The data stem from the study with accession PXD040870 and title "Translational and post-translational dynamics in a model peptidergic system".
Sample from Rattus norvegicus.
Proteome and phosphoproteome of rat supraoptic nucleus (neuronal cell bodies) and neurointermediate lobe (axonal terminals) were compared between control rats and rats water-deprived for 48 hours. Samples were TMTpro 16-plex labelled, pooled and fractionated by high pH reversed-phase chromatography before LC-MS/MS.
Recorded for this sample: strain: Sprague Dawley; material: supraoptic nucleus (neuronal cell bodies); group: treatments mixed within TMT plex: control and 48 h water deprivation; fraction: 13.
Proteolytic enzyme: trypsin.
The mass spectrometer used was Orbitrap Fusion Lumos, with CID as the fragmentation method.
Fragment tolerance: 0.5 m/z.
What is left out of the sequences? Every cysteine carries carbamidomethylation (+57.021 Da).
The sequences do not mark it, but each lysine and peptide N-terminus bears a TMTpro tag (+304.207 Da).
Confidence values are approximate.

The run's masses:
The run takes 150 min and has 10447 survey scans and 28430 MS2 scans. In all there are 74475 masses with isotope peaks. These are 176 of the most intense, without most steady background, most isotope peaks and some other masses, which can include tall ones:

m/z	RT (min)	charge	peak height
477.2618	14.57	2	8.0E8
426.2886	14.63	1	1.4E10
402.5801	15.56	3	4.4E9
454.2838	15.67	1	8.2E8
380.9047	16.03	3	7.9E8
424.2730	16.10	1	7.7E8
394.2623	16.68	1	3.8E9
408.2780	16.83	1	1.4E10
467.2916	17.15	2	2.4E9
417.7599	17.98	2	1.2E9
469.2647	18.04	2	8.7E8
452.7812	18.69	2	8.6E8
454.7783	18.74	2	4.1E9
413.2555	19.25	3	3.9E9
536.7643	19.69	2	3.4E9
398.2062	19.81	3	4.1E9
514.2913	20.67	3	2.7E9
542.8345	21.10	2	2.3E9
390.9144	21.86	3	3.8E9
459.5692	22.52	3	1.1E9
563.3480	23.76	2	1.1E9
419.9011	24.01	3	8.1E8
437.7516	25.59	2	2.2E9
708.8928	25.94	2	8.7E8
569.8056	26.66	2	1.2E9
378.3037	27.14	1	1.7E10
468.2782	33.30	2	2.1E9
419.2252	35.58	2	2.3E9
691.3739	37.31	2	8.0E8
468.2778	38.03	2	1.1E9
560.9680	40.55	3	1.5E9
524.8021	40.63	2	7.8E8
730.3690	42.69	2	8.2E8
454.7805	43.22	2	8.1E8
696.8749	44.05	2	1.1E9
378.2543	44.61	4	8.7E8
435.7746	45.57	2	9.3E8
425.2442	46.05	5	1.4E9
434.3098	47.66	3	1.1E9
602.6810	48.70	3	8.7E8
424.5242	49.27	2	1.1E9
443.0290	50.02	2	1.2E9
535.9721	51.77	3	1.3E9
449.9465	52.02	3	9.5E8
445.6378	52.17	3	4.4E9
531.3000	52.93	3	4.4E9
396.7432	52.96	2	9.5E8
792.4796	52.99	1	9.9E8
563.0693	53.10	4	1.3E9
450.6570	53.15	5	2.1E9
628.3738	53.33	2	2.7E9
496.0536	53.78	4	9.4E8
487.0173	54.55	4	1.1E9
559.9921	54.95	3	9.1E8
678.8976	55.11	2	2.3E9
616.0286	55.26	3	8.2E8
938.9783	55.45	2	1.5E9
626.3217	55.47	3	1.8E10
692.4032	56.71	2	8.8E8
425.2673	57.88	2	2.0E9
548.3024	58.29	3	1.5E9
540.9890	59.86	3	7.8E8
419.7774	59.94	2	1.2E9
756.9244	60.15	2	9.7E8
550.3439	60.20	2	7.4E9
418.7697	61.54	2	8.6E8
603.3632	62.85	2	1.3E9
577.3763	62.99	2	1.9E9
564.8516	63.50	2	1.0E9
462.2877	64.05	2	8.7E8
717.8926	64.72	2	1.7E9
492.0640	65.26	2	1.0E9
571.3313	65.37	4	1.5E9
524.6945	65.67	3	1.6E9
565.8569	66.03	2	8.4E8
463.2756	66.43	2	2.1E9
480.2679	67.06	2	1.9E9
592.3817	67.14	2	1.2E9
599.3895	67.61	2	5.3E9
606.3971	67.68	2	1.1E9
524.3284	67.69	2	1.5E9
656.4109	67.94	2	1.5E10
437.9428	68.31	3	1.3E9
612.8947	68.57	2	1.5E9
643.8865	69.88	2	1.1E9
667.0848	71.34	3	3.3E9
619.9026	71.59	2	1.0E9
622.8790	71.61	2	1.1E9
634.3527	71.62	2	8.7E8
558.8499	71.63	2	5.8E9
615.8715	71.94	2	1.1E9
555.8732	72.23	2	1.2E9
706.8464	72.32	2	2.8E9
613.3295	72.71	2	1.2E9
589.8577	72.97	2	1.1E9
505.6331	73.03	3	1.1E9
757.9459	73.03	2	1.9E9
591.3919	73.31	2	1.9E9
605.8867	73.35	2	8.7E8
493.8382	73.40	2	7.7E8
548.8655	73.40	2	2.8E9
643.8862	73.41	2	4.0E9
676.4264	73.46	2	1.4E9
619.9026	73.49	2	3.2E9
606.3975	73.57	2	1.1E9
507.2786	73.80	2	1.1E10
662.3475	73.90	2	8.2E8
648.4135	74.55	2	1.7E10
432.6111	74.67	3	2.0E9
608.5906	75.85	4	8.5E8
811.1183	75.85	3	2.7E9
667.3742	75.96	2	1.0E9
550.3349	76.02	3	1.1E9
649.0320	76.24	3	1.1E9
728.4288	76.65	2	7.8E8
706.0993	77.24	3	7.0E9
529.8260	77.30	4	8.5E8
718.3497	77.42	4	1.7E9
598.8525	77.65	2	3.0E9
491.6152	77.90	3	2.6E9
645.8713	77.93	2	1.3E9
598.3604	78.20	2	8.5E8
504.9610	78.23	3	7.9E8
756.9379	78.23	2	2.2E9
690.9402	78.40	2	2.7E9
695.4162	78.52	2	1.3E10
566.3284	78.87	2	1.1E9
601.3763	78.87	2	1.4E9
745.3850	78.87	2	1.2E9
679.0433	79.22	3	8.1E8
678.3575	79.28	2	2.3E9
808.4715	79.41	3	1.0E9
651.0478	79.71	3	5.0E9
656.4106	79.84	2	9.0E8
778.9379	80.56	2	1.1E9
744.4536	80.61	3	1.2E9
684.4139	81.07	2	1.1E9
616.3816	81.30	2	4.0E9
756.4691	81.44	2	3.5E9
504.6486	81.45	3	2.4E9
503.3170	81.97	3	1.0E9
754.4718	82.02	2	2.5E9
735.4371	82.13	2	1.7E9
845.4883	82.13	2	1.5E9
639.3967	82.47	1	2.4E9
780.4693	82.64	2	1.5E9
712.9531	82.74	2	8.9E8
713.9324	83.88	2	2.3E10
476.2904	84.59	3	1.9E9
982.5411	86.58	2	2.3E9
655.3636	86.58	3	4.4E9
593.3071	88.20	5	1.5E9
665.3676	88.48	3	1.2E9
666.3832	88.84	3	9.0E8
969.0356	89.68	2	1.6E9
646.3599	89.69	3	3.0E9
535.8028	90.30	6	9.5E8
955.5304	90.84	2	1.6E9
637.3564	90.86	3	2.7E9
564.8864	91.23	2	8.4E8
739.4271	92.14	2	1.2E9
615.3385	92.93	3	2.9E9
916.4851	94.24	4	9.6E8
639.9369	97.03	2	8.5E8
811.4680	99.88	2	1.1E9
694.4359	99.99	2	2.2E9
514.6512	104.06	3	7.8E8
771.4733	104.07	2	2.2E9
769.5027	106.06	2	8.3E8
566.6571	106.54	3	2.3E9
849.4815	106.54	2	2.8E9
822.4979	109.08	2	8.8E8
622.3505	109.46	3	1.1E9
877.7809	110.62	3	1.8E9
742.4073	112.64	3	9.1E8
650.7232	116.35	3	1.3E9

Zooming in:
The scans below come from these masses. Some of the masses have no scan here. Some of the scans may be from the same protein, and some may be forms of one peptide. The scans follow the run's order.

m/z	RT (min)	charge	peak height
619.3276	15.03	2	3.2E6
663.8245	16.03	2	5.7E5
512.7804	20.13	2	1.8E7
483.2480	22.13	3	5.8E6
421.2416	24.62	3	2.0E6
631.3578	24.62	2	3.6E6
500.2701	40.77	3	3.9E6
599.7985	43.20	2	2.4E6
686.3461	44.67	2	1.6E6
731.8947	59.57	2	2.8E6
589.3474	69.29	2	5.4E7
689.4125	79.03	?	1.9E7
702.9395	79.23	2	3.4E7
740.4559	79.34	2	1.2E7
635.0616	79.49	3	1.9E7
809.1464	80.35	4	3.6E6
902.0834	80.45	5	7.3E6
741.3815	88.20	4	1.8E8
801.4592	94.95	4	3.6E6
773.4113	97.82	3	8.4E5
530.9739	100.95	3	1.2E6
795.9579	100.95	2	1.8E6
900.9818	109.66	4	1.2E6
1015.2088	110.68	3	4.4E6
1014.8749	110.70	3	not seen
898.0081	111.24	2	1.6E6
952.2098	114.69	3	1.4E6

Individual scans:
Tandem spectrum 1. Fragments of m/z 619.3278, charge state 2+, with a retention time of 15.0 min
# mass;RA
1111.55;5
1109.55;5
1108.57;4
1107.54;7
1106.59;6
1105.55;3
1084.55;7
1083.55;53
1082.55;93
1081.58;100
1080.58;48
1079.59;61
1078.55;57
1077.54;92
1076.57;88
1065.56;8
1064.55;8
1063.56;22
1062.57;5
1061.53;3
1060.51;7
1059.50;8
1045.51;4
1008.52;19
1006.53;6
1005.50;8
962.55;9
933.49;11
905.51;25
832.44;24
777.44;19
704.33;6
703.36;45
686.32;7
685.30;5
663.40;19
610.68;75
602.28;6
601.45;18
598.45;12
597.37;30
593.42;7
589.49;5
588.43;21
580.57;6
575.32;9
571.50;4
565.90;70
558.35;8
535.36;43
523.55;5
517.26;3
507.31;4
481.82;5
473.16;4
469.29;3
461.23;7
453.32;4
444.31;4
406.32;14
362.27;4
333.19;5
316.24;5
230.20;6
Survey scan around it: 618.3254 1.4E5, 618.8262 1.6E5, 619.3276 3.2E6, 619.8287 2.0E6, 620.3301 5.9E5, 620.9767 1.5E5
Peaks accounted for: 333.19: y3, 461.23: y4, 575.32: y5, 703.36: y6, 832.44: y7, 406.32: b1, 535.36: b2, 663.40: b3, 777.44: b4, 905.51: b5, 962.55: b6, 1063.56: b7, 316.24: y3-NH3, 444.31: y4-NH3, 558.35: y5-NH3, 685.30: y6-H2O, 686.32: y6-NH3, 517.26: b2-H2O, 1045.51: b7-H2O, 507.31: a2, 610.68: p-H2O(2+), 704.33: y6 isotope, 1064.55: b7 isotope
Top hit: TEQNQGTR
Assignment confidence: firm, 99%
Other candidates: none close
Source protein: Serine/threonine-protein kinase mTOR (Mtor, P42346)

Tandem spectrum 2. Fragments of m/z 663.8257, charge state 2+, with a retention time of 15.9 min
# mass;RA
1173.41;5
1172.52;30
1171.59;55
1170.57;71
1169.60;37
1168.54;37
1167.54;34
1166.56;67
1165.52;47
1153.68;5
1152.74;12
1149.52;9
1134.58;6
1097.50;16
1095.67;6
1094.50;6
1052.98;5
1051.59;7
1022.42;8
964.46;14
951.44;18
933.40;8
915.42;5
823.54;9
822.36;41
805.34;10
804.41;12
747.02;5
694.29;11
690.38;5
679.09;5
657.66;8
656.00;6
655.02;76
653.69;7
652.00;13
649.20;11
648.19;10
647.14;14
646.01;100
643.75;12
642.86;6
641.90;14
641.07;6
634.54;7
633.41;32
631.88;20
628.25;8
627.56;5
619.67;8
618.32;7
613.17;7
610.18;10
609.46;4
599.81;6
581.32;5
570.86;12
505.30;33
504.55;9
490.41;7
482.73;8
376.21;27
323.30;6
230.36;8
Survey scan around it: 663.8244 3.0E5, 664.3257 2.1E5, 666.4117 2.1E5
Peaks accounted for: 694.29: y6, 822.36: y7, 951.44: y8, 376.21: b1, 505.30: b2, 633.41: b3, 690.38: b4, 804.41: b5, 964.46: b6, 1051.59: b7, 933.40: y8-H2O, 1134.58: b8-H2O, 655.02: p-H2O(2+), 634.54: b3 isotope, 823.54: y7 isotope
Top hit: AEQGNCSTR
Assignment confidence: firm, 99%
Other candidates: none close
Source protein: Pecanex-like protein 1 (Pcnx1, E9PSU6)

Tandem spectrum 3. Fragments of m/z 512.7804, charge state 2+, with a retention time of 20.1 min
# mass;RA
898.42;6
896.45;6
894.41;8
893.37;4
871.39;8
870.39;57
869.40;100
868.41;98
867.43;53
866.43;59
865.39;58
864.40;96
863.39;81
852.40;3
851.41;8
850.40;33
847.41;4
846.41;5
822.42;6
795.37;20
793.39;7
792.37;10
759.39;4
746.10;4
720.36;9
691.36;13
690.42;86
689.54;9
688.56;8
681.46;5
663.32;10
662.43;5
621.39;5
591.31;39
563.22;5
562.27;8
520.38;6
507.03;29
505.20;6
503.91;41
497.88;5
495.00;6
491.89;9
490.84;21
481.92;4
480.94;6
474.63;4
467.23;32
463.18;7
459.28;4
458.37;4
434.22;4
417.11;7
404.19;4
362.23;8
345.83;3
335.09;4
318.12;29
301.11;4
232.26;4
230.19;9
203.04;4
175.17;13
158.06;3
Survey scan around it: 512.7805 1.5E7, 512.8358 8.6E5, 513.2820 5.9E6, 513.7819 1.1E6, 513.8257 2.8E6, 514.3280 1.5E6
Peaks accounted for: 175.17: y1, 335.09: y2, 434.22: y3, 505.20: y4, 562.27: y5, 663.32: y6, 362.23: b1, 463.18: b2, 520.38: b3, 591.31: b4, 690.42: b5, 850.40: b6, 158.06: y1-NH3, 318.12: y2-NH3, 417.11: y3-NH3, 662.43: a5, 822.42: a6, 503.91: p-H2O(2+), 691.36: b5 isotope, 851.41: b6 isotope
Top hit: GTGAVCR
Assignment confidence: good, 95%
Other candidates: none close
Source protein: Opioid growth factor receptor (Ogfr, Q9QXY4)

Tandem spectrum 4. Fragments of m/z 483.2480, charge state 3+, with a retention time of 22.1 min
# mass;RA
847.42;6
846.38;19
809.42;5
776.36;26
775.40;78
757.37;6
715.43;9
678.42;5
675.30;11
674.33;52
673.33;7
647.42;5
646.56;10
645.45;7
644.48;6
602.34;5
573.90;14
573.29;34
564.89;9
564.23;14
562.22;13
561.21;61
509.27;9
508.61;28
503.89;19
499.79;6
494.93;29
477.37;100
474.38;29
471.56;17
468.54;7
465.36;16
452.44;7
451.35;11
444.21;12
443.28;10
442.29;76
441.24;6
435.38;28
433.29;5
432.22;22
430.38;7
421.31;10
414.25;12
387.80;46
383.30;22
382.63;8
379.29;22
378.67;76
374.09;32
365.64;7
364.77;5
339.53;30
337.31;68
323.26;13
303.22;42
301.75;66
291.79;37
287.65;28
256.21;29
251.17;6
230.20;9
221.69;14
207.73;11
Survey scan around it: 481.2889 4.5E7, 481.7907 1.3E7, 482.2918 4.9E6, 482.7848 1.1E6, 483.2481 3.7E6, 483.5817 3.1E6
Peaks accounted for: 303.22: y2, 432.22: y3, 561.21: y4, 674.33: y5, 775.40: y6, 846.38: y7, 503.89: y8(2+), 442.29: b1, 221.69: b1(2+), 602.34: b2, 301.75: b2(2+), 673.33: b3, 337.31: b3(2+), 387.80: b4(2+), 444.21: b5(2+), 573.29: b7(2+), 757.37: y6-H2O, 378.67: b4-H2O(2+), 435.38: b5-H2O(2+), 499.79: b6-H2O(2+), 564.23: b7-H2O(2+), 414.25: a1 or y3-H2O, 477.37: p-H2O(3+), 433.29: y3 isotope, 443.28: b1 isotope, 562.22: y4 isotope, 675.30: y5 isotope, 776.36: y6 isotope, 847.42: y7 isotope
Top hit: HCATLEEQR
Assignment confidence: firm, 99%
Other candidates: none close
Source protein: Golgin subfamily A member 1 (Golga1, A6JEW1)

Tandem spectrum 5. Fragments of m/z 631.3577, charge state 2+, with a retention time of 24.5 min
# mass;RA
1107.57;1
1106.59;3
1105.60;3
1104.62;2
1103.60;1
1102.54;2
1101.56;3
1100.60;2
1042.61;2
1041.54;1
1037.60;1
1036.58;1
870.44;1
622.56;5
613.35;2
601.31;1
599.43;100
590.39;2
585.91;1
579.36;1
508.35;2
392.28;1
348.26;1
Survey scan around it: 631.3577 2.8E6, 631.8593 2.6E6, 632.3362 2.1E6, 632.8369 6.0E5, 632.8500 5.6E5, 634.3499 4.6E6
Peaks accounted for: 622.56: p-H2O(2+)
Top hit: SGSM(ox)AGK
Assignment confidence: good, 90%
Other candidates: none close
Source protein: Inter alpha-trypsin inhibitor, heavy chain 4 (Itih4, F7EYF5)

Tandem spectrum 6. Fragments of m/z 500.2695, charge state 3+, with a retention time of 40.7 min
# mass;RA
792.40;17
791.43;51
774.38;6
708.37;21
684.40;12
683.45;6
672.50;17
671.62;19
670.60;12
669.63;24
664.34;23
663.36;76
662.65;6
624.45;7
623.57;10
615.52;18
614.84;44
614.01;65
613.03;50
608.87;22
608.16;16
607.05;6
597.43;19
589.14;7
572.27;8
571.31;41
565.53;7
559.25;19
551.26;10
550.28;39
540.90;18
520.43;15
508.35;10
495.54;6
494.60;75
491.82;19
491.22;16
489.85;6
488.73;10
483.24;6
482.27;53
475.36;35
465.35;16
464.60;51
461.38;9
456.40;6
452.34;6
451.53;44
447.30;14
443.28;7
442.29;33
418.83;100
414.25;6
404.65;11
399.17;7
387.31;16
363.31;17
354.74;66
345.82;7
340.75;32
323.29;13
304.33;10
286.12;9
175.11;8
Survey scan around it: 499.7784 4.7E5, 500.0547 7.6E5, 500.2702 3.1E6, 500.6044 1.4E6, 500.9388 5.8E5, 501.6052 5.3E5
Peaks accounted for: 175.11: y1, 550.28: y4, 663.36: y5, 791.43: y6, 464.60: y7(2+), 442.29: b1, 571.31: b2, 286.12: b2(2+), 708.37: b3, 354.74: b3(2+), 418.83: b4(2+), 475.36: b5(2+), 540.90: b6(2+), 597.43: b7(2+), 774.38: y6-NH3, 520.43: y8-H2O(2+), 414.25: a1, 494.60: p-H2O(3+), 443.28: b1 isotope, 551.26: y4 isotope, 572.27: b2 isotope, 664.34: y5 isotope, 792.40: y6 isotope
Top hit: HEHQLMLMR
Assignment confidence: firm, 99%
Other candidates: none close
Source protein: Paraspeckle component 1 (Pspc1, Q4KLH4)

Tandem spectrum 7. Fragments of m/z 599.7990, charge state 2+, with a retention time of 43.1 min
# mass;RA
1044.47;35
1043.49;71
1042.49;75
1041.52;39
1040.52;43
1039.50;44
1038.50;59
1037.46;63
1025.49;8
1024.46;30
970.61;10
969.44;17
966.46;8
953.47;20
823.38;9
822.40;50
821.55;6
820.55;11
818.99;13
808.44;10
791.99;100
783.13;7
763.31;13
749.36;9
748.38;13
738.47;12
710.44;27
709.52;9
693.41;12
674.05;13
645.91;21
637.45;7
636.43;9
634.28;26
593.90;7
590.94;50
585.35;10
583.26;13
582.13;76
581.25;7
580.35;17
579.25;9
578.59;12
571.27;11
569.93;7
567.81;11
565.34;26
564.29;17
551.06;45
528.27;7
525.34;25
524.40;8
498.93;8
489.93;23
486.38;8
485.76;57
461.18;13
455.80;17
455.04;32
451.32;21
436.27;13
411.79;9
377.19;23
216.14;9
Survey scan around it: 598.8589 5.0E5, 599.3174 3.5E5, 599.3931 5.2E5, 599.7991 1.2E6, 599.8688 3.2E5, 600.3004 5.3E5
Peaks accounted for: 377.19: y3, 634.28: y5, 763.31: y6, 436.27: b1, 565.34: b2, 693.41: b3, 822.40: b4, 953.47: b5, 1024.46: b6, 590.94: p-H2O(2+), 823.38: b4 isotope, 1025.49: b6 isotope
Top hit: MEQEMAR
Assignment confidence: good, 90%
Other candidates: none close
Source protein: Citron rho-interacting kinase (Cit, E9PSL7)

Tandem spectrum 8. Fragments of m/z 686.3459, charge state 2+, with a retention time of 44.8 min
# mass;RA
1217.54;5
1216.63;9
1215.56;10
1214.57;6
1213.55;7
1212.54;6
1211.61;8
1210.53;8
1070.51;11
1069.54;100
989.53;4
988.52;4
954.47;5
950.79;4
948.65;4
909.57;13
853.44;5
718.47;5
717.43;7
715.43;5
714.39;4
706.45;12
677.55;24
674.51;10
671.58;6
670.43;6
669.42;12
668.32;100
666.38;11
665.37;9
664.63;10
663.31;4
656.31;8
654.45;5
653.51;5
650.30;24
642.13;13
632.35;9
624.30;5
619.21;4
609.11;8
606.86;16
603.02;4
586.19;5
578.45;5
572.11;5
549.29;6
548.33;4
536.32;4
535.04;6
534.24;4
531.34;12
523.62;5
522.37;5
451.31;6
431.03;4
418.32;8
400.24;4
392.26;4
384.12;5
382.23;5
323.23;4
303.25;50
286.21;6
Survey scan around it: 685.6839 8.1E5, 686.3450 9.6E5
Peaks accounted for: 303.25: y2, 418.32: y3, 666.38: y5, 909.57: y7, 392.26: b1, 706.45: b4, 853.44: b5, 954.47: b6, 1069.54: b7, 286.21: y2-NH3, 400.24: y3-H2O, 677.55: p-H2O(2+), 1070.51: b7 isotope
Top hit: SANEFTDQR
Assignment confidence: firm, 98%
Other candidates: none close
Source protein: Pecanex-like protein 1 (Pcnx1, E9PSU6)

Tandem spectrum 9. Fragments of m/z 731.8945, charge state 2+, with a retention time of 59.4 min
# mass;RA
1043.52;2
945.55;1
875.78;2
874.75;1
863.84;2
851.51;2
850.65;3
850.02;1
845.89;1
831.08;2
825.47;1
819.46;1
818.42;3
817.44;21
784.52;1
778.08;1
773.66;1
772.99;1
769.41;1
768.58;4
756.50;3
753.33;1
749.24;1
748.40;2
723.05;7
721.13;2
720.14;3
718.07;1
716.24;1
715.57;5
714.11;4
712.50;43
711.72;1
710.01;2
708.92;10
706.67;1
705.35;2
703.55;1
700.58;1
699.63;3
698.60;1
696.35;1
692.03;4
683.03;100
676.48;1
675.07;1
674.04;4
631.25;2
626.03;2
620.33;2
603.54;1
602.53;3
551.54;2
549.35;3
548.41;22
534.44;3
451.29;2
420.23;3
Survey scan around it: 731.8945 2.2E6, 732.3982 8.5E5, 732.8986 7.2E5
Peaks accounted for: nothing assigned
Top hit: unknown

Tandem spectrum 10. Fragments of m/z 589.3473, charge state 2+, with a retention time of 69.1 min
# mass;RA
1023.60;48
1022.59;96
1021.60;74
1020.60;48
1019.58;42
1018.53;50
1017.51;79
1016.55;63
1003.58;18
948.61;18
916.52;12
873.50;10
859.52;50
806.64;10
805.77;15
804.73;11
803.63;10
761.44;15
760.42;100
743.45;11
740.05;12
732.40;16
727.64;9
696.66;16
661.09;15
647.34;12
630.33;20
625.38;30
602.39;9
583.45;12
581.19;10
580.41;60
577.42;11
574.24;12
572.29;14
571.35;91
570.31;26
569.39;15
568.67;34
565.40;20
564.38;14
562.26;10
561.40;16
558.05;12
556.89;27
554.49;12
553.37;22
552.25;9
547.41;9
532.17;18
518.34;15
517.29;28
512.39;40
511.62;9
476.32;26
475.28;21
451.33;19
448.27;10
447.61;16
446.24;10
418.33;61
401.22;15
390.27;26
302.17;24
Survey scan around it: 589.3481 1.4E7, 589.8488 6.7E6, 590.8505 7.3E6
Peaks accounted for: 760.42: y8, 475.28: b2, 647.34: b4, 859.52: b6, 916.52: b7, 1003.58: b8, 302.17: y3-NH3, 401.22: y4-NH3, 570.31: y6-H2O, 390.27: a1, 418.33: b1 or y4, 580.41: p-H2O(2+), 761.44: y8 isotope
Top hit: LGDGLVGSR
Assignment confidence: firm, 99%
Other candidates: none close
Source protein: Inter alpha-trypsin inhibitor, heavy chain 4 (Itih4, F7EYF5)

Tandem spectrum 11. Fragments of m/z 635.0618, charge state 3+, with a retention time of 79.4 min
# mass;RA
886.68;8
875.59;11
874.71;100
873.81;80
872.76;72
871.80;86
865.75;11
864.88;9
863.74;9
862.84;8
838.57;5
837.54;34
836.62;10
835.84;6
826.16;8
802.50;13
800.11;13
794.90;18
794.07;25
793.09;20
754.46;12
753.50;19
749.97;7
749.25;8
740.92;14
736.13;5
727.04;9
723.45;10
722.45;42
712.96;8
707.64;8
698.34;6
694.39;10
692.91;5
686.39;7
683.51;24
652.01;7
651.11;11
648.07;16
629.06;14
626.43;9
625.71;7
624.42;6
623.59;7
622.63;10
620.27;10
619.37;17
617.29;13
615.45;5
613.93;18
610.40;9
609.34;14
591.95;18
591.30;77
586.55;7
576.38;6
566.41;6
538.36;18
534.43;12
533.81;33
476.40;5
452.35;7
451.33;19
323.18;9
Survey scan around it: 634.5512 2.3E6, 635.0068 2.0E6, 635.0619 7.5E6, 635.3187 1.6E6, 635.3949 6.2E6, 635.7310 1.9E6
Peaks accounted for: 451.33: y1, 538.36: y2, 609.34: y3, 722.45: y4, 837.54: y5, 692.91: y7(2+), 476.40: b3(2+), 533.81: b4(2+), 591.30: b5(2+), 648.07: b6(2+), 683.51: b7(2+), 727.04: b8(2+), 452.35: y1 isotope, 723.45: y4 isotope, 838.57: y5 isotope
Top hit: TLKDDLASK
Assignment confidence: firm, 99%
Other candidates: none close
Source protein: E3 ubiquitin-protein ligase RNF123 (Rnf123, D3ZXK7)

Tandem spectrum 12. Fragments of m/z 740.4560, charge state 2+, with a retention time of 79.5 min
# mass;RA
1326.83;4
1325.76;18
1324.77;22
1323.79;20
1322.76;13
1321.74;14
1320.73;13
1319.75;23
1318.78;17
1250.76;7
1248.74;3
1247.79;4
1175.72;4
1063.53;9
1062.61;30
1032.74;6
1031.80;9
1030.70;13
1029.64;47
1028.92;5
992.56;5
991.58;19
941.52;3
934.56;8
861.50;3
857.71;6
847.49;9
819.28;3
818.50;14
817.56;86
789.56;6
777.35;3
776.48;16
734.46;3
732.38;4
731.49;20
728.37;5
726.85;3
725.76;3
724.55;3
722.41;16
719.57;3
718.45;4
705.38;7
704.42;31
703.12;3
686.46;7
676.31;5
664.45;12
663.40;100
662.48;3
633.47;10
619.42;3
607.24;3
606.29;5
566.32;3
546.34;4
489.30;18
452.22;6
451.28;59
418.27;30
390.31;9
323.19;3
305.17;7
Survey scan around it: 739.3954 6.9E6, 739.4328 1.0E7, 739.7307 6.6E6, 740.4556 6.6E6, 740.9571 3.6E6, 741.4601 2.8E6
Peaks accounted for: 451.28: y1, 566.32: y2, 663.40: y3, 776.48: y4, 847.49: y5, 934.56: y6, 991.58: y7, 1062.61: y8, 418.27: b1, 489.30: b2, 546.34: b3, 633.47: b4, 704.42: b5, 817.56: b6, 1029.64: b8, 686.46: b5-H2O, 390.31: a1, 789.56: a6, 731.49: p-H2O(2+), 452.22: y1 isotope, 664.45: y3 isotope, 705.38: b5 isotope, 777.35: y4 isotope, 818.50: b6 isotope, 992.56: y7 isotope, 1030.70: b8 isotope, 1063.53: y8 isotope
Top hit: LAGSALPDK
Assignment confidence: firm, 99%
Other candidates: none close
Source protein: Rho guanine nucleotide exchange factor 12 (Arhgef12, Q5BMA6)

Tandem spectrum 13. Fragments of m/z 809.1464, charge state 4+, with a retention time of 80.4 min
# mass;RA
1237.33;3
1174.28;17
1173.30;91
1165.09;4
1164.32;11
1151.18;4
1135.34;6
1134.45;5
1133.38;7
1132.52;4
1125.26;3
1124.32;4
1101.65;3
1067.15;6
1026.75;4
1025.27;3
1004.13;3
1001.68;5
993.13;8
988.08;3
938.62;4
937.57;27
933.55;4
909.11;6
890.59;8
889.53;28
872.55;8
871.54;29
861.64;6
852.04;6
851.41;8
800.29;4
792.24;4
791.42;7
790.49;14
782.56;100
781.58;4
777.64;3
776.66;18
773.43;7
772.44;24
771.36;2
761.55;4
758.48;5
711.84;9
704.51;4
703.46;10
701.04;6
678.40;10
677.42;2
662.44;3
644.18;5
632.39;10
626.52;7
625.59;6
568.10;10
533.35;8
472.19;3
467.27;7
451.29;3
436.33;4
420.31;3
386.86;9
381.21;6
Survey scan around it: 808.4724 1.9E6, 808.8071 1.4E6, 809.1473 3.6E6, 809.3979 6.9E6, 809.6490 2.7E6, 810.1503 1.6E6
Peaks accounted for: 761.55: y4, 933.55: y6, 467.27: y6(2+), 568.10: y13(3+), 937.57: y15(2+), 1001.68: y16(2+), 1067.15: y17(2+), 711.84: y17(3+), 1173.30: y19(2+), 782.56: y19(3+), 420.31: b1, 533.35: b2, 632.39: b3, 703.46: b4, 790.49: b5, 889.53: b6, 1101.65: b8, 1151.18: b19(2+), 772.44: b5-H2O, 871.54: b6-H2O, 776.66: y19-H2O(3+) or y19-NH3(3+), 704.51: b4 isotope, 773.43: b5-H2O isotope, 791.42: b5 isotope, 872.55: b6-H2O isotope, 890.59: b6 isotope
Top hit: DLVASVPDMQGDGEDNHTDGDKGPR
Assignment confidence: firm, 99%
Other candidates: none close
Source protein: Dr1-associated corepressor (Drap1, A0JPP1)

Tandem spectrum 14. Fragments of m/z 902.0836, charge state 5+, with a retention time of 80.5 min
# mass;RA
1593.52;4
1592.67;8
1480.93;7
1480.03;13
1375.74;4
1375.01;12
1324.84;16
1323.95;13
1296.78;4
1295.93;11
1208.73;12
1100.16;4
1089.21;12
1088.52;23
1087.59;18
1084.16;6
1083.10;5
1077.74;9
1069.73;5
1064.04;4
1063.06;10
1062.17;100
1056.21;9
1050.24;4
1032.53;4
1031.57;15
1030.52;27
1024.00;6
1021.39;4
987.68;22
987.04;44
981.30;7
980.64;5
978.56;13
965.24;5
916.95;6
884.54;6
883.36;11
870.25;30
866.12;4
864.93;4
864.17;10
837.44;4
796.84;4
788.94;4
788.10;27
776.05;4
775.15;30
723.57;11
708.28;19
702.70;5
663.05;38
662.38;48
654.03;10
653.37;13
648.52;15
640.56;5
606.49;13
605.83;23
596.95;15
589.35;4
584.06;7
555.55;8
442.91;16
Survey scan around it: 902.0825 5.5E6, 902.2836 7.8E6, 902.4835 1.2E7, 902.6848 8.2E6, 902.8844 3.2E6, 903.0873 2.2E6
Peaks accounted for: 589.35: y6, 1030.52: y10, 723.57: y14(2+), 788.10: y15(2+), 708.28: y17(3+), 864.17: y22(3+), 883.36: y23(3+), 1375.01: y24(2+), 916.95: y24(3+), 1480.03: y26(2+), 987.04: y26(3+), 1592.67: y28(2+), 442.91: b2(2+), 555.55: b4(2+), 605.83: b5(2+), 662.38: b6(2+), 775.15: b8(2+), 1100.16: b15(2+), 978.56: b19(3+), 1295.93: y22(2+) or a6, 1323.95: b6 or y23(2+), 1031.57: y10 isotope
Top hit: FKPQTIPQPLTGPGQADKDEGSRDPSQEAGTQGR
Assignment confidence: good, 90%
Other candidates: none close
Source protein: Opioid growth factor receptor (Ogfr, Q9QXY4)

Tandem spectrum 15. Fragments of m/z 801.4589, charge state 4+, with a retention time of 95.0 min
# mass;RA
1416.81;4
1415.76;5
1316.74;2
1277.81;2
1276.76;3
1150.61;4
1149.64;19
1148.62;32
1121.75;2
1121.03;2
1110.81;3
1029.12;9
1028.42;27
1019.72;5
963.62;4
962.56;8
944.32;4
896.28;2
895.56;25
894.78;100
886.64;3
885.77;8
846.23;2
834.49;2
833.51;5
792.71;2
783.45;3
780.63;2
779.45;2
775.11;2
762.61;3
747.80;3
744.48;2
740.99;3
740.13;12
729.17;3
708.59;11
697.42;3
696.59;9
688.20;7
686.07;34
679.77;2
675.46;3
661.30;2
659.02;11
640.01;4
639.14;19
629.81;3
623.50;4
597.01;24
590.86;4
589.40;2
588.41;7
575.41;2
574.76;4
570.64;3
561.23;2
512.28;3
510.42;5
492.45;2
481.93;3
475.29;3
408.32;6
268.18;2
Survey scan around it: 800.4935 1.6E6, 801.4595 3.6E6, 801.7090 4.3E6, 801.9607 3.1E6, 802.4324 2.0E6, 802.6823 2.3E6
Peaks accounted for: 492.45: y6(2+), 1276.76: y8, 639.14: y8(2+), 696.59: y9(2+), 740.13: y10(2+), 846.23: y12(2+), 894.78: y13(2+), 597.01: y13(3+), 1028.42: y16(2+), 686.07: y16(3+), 475.29: b2, 588.41: b3, 675.46: b4, 762.61: b5, 833.51: b6, 962.56: b7, 1148.62: b9, 1316.74: b11, 659.02: b11(2+), 1415.76: b12, 708.59: b12(2+), 1110.81: b19(2+), 1121.75: y7-H2O, 744.48: b5-H2O, 589.40: b3 isotope, 834.49: b6 isotope, 963.62: b7 isotope, 1149.64: b9 isotope, 1277.81: y8 isotope, 1416.81: b12 isotope
Top hit: GLLSSAEGEPAVPVLSN(deam)HRPPQPLK
Assignment confidence: good, 90%
Other candidates: none close
Source protein: Carbonic anhydrase 1 (Ca1, B0BNN3)

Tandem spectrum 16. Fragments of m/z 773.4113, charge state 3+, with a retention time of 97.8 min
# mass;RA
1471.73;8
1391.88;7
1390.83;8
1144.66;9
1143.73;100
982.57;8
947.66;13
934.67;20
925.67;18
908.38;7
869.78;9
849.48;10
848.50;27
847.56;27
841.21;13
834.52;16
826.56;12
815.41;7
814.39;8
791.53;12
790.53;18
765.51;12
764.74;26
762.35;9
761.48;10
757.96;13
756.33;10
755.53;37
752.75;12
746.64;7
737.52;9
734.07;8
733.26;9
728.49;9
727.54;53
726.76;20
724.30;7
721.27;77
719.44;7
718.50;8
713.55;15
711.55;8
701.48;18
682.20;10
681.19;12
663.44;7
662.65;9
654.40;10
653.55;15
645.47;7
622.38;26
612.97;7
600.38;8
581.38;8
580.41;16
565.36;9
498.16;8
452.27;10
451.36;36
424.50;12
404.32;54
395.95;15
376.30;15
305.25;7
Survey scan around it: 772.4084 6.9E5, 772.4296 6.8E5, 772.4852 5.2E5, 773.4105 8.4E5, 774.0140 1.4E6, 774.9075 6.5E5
Peaks accounted for: 451.36: y1, 580.41: y2, 790.53: y4, 395.95: y4(2+), 847.56: y5, 424.50: y5(2+), 498.16: y6(2+), 612.97: y8(2+), 662.65: b9(2+), 764.74: b11(2+), 869.78: b13(2+), 711.55: y10-H2O(2+), 653.55: b9-H2O(2+), 755.53: b11-H2O(2+), 452.27: y1 isotope
Top hit: SLEDESQETFGPLEK as its M+1 isotope
Assignment confidence: tentative, 50%
Other candidates: SLEDESQ(deam)ETFGPLEK (speculative, 10%)
Either deamidation, or the instrument picked a heavier isotope.
Source protein: Nestin (Nes, P21263), if the peptide is right

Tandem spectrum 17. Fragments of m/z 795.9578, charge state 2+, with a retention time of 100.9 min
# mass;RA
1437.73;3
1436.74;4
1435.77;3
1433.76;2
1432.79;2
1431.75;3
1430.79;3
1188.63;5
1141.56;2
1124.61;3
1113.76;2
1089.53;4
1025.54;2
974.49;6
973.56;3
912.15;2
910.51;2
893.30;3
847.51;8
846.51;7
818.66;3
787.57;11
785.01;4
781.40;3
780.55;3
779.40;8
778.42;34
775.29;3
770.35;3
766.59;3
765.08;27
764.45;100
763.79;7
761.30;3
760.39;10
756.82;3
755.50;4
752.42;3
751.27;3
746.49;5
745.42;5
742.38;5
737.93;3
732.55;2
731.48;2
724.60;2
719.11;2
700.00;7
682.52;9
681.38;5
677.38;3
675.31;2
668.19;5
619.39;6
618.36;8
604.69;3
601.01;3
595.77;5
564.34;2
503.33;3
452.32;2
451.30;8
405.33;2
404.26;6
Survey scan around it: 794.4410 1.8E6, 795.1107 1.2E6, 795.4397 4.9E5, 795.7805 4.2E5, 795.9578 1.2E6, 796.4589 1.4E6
Peaks accounted for: 451.30: y1, 745.42: y3, 973.56: y5, 404.26: b1, 503.33: b2, 618.36: b3, 731.48: b4, 846.51: b5, 452.32: y1 isotope
Top hit: VVDLDM(ox)FK
Assignment confidence: good, 90%
Other candidates: none close
Source protein: Prolyl endopeptidase-like (Prepl, Q5HZA6)

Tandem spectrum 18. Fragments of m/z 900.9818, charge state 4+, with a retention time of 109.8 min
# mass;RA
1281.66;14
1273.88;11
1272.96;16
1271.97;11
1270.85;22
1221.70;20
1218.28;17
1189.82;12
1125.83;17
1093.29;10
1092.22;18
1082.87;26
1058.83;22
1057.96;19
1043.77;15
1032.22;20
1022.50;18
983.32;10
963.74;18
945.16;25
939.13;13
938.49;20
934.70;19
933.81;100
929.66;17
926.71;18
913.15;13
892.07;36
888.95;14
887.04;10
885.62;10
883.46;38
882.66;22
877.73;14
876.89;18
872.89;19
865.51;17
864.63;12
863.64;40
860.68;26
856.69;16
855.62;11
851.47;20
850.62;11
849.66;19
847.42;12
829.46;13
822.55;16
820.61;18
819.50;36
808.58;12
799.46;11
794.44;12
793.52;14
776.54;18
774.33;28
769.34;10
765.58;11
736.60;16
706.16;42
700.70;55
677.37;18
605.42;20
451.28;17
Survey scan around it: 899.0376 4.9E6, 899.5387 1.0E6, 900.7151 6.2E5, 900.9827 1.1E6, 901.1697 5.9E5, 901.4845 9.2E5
Peaks accounted for: 819.50: y7, 863.64: y15(2+), 913.15: y16(2+), 963.74: y17(2+), 1082.87: y19(2+), 677.37: b4, 776.54: b5, 1022.50: b7, 1281.66: b10, 888.95: b15(2+), 938.49: b16(2+), 1043.77: b18(2+), 1189.82: b20(2+), 1218.28: b21(2+) or y22(2+), 820.61: y7 isotope
Top hit: TTGIVMDSGDGVTHTVPIYEGYALPHAILRL
Assignment confidence: good, 90%
Other candidates: none close
Source protein: Actin, cytoplasmic 2 (Actg1, P63259) (or a close relative)

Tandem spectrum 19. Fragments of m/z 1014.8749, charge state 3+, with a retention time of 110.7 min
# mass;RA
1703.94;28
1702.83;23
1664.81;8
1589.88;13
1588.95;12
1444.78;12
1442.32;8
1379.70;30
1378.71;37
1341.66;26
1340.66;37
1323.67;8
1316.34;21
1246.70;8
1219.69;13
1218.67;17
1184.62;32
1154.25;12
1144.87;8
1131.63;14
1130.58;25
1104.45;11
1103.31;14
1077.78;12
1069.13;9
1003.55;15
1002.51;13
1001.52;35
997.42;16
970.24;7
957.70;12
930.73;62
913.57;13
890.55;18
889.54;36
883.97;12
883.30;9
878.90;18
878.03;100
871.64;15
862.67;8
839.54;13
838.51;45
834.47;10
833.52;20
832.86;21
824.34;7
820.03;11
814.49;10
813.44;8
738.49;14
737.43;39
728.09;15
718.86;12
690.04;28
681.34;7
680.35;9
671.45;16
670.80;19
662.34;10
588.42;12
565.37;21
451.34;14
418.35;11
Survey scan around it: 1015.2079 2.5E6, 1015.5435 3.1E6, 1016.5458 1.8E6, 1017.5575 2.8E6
Peaks accounted for: 451.34: y1, 565.37: y2, 680.35: y3, 737.43: y4, 838.51: y5, 1001.52: y6, 1130.58: y7, 1340.66: y9, 670.80: y9(2+), 728.09: y10(2+), 1664.81: y12, 832.86: y12(2+), 970.24: y14(2+), 1077.78: y16(2+), 1184.62: y18(2+), 418.35: b1, 588.42: b3, 889.54: b6, 1218.67: b9, 1378.71: b10, 690.04: b10(2+), 1588.95: b12, 1702.83: b13, 1103.31: b17(2+), 662.34: y3-H2O, 1323.67: y9-NH3, 871.64: b6-H2O, 1144.87: b18-H2O(2+), 839.54: y5 isotope, 890.55: b6 isotope, 1002.51: y6 isotope, 1131.63: y7 isotope, 1219.69: b9 isotope, 1341.66: y9 isotope, 1379.70: b10 isotope, 1589.88: b12 isotope, 1703.94: b13 isotope
Top hit: LGISTIQSNCPLNPIEYTGDNK
Assignment confidence: firm, 99%
Other candidates: none close
Source protein: von Willebrand factor A domain-containing protein 5A (Vwa5al1, D4A1U8)

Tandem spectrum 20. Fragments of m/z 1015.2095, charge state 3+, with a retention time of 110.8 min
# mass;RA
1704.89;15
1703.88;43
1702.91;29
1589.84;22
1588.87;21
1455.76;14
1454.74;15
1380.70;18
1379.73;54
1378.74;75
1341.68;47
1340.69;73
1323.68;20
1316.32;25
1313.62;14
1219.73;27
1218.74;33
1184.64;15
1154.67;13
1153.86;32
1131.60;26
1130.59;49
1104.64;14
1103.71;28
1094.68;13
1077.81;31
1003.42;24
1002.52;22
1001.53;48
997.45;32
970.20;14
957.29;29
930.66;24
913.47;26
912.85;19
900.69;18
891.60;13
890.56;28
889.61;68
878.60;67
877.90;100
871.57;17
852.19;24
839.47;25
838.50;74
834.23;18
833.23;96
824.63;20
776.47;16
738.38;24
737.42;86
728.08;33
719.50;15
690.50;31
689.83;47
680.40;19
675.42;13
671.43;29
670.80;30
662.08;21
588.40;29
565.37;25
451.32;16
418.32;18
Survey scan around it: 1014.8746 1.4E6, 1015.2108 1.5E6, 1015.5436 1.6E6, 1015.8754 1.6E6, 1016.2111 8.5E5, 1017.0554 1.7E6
Peaks accounted for: 451.32: y1, 565.37: y2, 680.40: y3, 737.42: y4, 838.50: y5, 1001.53: y6, 1130.59: y7, 1340.69: y9, 670.80: y9(2+), 1454.74: y10, 728.08: y10(2+), 833.23: y12(2+), 912.85: y13(2+), 970.20: y14(2+), 1077.81: y16(2+), 1184.64: y18(2+), 1313.62: y21(2+), 418.32: b1, 588.40: b3, 675.42: b4, 776.47: b5, 889.61: b6, 1218.74: b9, 1378.74: b10, 689.83: b10(2+), 1588.87: b12, 1702.91: b13, 852.19: b13(2+), 900.69: b14(2+), 957.29: b15(2+), 1153.86: b18(2+), 1323.68: y9-NH3, 871.57: b6-H2O, 839.47: y5 isotope, 890.56: b6 isotope, 1002.52: y6 isotope, 1131.60: y7 isotope, 1219.73: b9 isotope, 1341.68: y9 isotope, 1379.73: b10 isotope, 1455.76: y10 isotope, 1589.84: b12 isotope
Top hit: LGISTIQSNCPLNPIEYTGDNK as its M+1 isotope
Assignment confidence: firm, 98%
Other candidates: none close
Source protein: von Willebrand factor A domain-containing protein 5A (Vwa5al1, D4A1U8)

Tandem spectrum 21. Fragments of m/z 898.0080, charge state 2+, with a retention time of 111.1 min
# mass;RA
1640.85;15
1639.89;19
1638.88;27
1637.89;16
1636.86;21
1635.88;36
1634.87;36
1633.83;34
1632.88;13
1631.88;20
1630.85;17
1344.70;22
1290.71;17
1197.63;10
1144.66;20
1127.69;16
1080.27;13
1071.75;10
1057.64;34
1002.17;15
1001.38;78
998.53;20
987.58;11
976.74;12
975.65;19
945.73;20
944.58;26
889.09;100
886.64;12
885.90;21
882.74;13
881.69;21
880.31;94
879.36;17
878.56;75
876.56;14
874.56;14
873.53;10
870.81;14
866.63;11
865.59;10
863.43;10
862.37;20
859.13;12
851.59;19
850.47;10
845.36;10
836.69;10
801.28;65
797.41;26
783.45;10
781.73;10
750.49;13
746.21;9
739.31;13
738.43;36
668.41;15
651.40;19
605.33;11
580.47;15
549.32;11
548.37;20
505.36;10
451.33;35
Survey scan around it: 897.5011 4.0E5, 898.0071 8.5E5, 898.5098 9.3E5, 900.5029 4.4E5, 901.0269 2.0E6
Peaks accounted for: 451.33: y1, 580.47: y2, 651.40: y3, 738.43: y4, 851.59: y5, 998.53: y6, 1127.69: y7, 1290.71: y8, 505.36: b2, 668.41: b3, 797.41: b4, 944.58: b5, 1057.64: b6, 1144.66: b7, 1344.70: b9, 1197.63: b8-H2O, 889.09: p-H2O(2+), 739.31: y4 isotope, 945.73: b5 isotope
Top hit: SIYEFLSAEK
Assignment confidence: firm, 99%
Other candidates: none close
Source protein: Sacsin (Sacs, D4A1D3)

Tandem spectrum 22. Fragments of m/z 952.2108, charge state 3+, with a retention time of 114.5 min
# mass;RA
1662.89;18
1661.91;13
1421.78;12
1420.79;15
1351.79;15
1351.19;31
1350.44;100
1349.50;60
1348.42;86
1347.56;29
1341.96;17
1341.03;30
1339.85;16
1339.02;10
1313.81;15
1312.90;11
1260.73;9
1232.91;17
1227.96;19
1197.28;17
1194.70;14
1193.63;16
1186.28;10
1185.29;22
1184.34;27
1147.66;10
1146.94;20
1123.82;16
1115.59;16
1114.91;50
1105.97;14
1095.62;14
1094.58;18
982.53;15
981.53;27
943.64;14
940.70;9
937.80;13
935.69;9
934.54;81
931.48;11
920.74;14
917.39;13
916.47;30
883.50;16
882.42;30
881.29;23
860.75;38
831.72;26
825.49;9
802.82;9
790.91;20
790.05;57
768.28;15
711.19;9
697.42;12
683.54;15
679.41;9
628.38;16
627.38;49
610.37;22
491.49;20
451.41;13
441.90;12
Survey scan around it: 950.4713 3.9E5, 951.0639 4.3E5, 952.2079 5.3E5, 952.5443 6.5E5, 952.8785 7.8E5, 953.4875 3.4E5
Peaks accounted for: 627.38: y5, 1260.73: y8, 1420.79: y9, 802.82: y11(2+), 1661.91: y12, 831.72: y12(2+), 881.29: y13(2+), 937.80: y14(2+), 610.37: b3, 697.42: b4, 768.28: b5, 825.49: b6, 882.42: b7, 981.53: b8, 1094.58: b9, 1193.63: b10, 1114.91: b17(2+), 1227.96: b19(2+), 1341.03: b21(2+), 679.41: b4-H2O, 628.38: y5 isotope, 883.50: b7 isotope, 982.53: b8 isotope, 1095.62: b9 isotope, 1194.70: b10 isotope, 1421.78: y9 isotope
Top hit: SAFSAGGVLVGALCNSKPELLR
Assignment confidence: firm, 99%
Other candidates: none close
Source protein: Prolyl endopeptidase-like (Prepl, Q5HZA6)

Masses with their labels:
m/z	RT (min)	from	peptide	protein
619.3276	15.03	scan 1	TEQNQGTR	Mtor
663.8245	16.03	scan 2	AEQGNCSTR	Pcnx1
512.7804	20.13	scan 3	GTGAVCR	Ogfr
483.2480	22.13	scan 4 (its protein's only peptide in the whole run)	HCATLEEQR	Golga1 (rests on one peptide)
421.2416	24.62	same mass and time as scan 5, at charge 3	SGSM(ox)AGK	Itih4
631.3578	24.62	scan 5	SGSM(ox)AGK	Itih4
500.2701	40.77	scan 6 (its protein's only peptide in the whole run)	HEHQLMLMR	Pspc1 (rests on one peptide)
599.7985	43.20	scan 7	MEQEMAR	Cit
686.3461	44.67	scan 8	SANEFTDQR	Pcnx1
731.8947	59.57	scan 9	unknown	-
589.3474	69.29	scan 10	LGDGLVGSR	Itih4
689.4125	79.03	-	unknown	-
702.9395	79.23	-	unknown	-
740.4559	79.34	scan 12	LAGSALPDK	Arhgef12
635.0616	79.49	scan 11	TLKDDLASK	Rnf123
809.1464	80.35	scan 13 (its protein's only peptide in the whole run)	DLVASVPDMQGDGEDNHTDGDKGPR	Drap1 (rests on one peptide)
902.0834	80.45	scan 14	FKPQTIPQPLTGPGQADKDEGSRDPSQEAGTQGR	Ogfr
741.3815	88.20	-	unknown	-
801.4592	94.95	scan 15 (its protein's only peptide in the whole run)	GLLSSAEGEPAVPVLSN(deam)HRPPQPLK	Ca1 (rests on one peptide)
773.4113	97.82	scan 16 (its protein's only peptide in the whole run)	SLEDESQETFGPLEK as its M+1 isotope (only a guess)	Nes, if the peptide is right (rests on one peptide)
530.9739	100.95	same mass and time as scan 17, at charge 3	VVDLDM(ox)FK	Prepl
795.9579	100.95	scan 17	VVDLDM(ox)FK	Prepl
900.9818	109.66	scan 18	TTGIVMDSGDGVTHTVPIYEGYALPHAILRL	Actg1 (or a close relative)
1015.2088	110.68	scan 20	LGISTIQSNCPLNPIEYTGDNK as its M+1 isotope	Vwa5al1
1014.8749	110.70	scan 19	LGISTIQSNCPLNPIEYTGDNK	Vwa5al1
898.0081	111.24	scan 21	SIYEFLSAEK	Sacs
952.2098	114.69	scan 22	SAFSAGGVLVGALCNSKPELLR	Prepl

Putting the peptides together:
- Scans 2 and 8: 2 peptides of Pecanex-like protein 1 (Pcnx1, E9PSU6). These scans cover residues 94-102 and 105-113 of its 2343 residues.
- Scans 3 and 14: 2 peptides of Opioid growth factor receptor (Ogfr, Q9QXY4). These scans cover residues 176-182 and 285-318 of its 580 residues.
- Scans 5 and 10: 2 peptides of Inter alpha-trypsin inhibitor, heavy chain 4 (Itih4, F7EYF5). These scans cover residues 282-288 and 651-659 of its 933 residues.
- Scans 17 and 22: 2 peptides of Prolyl endopeptidase-like (Prepl, Q5HZA6). These scans cover residues 348-355 and 555-576 of its 726 residues.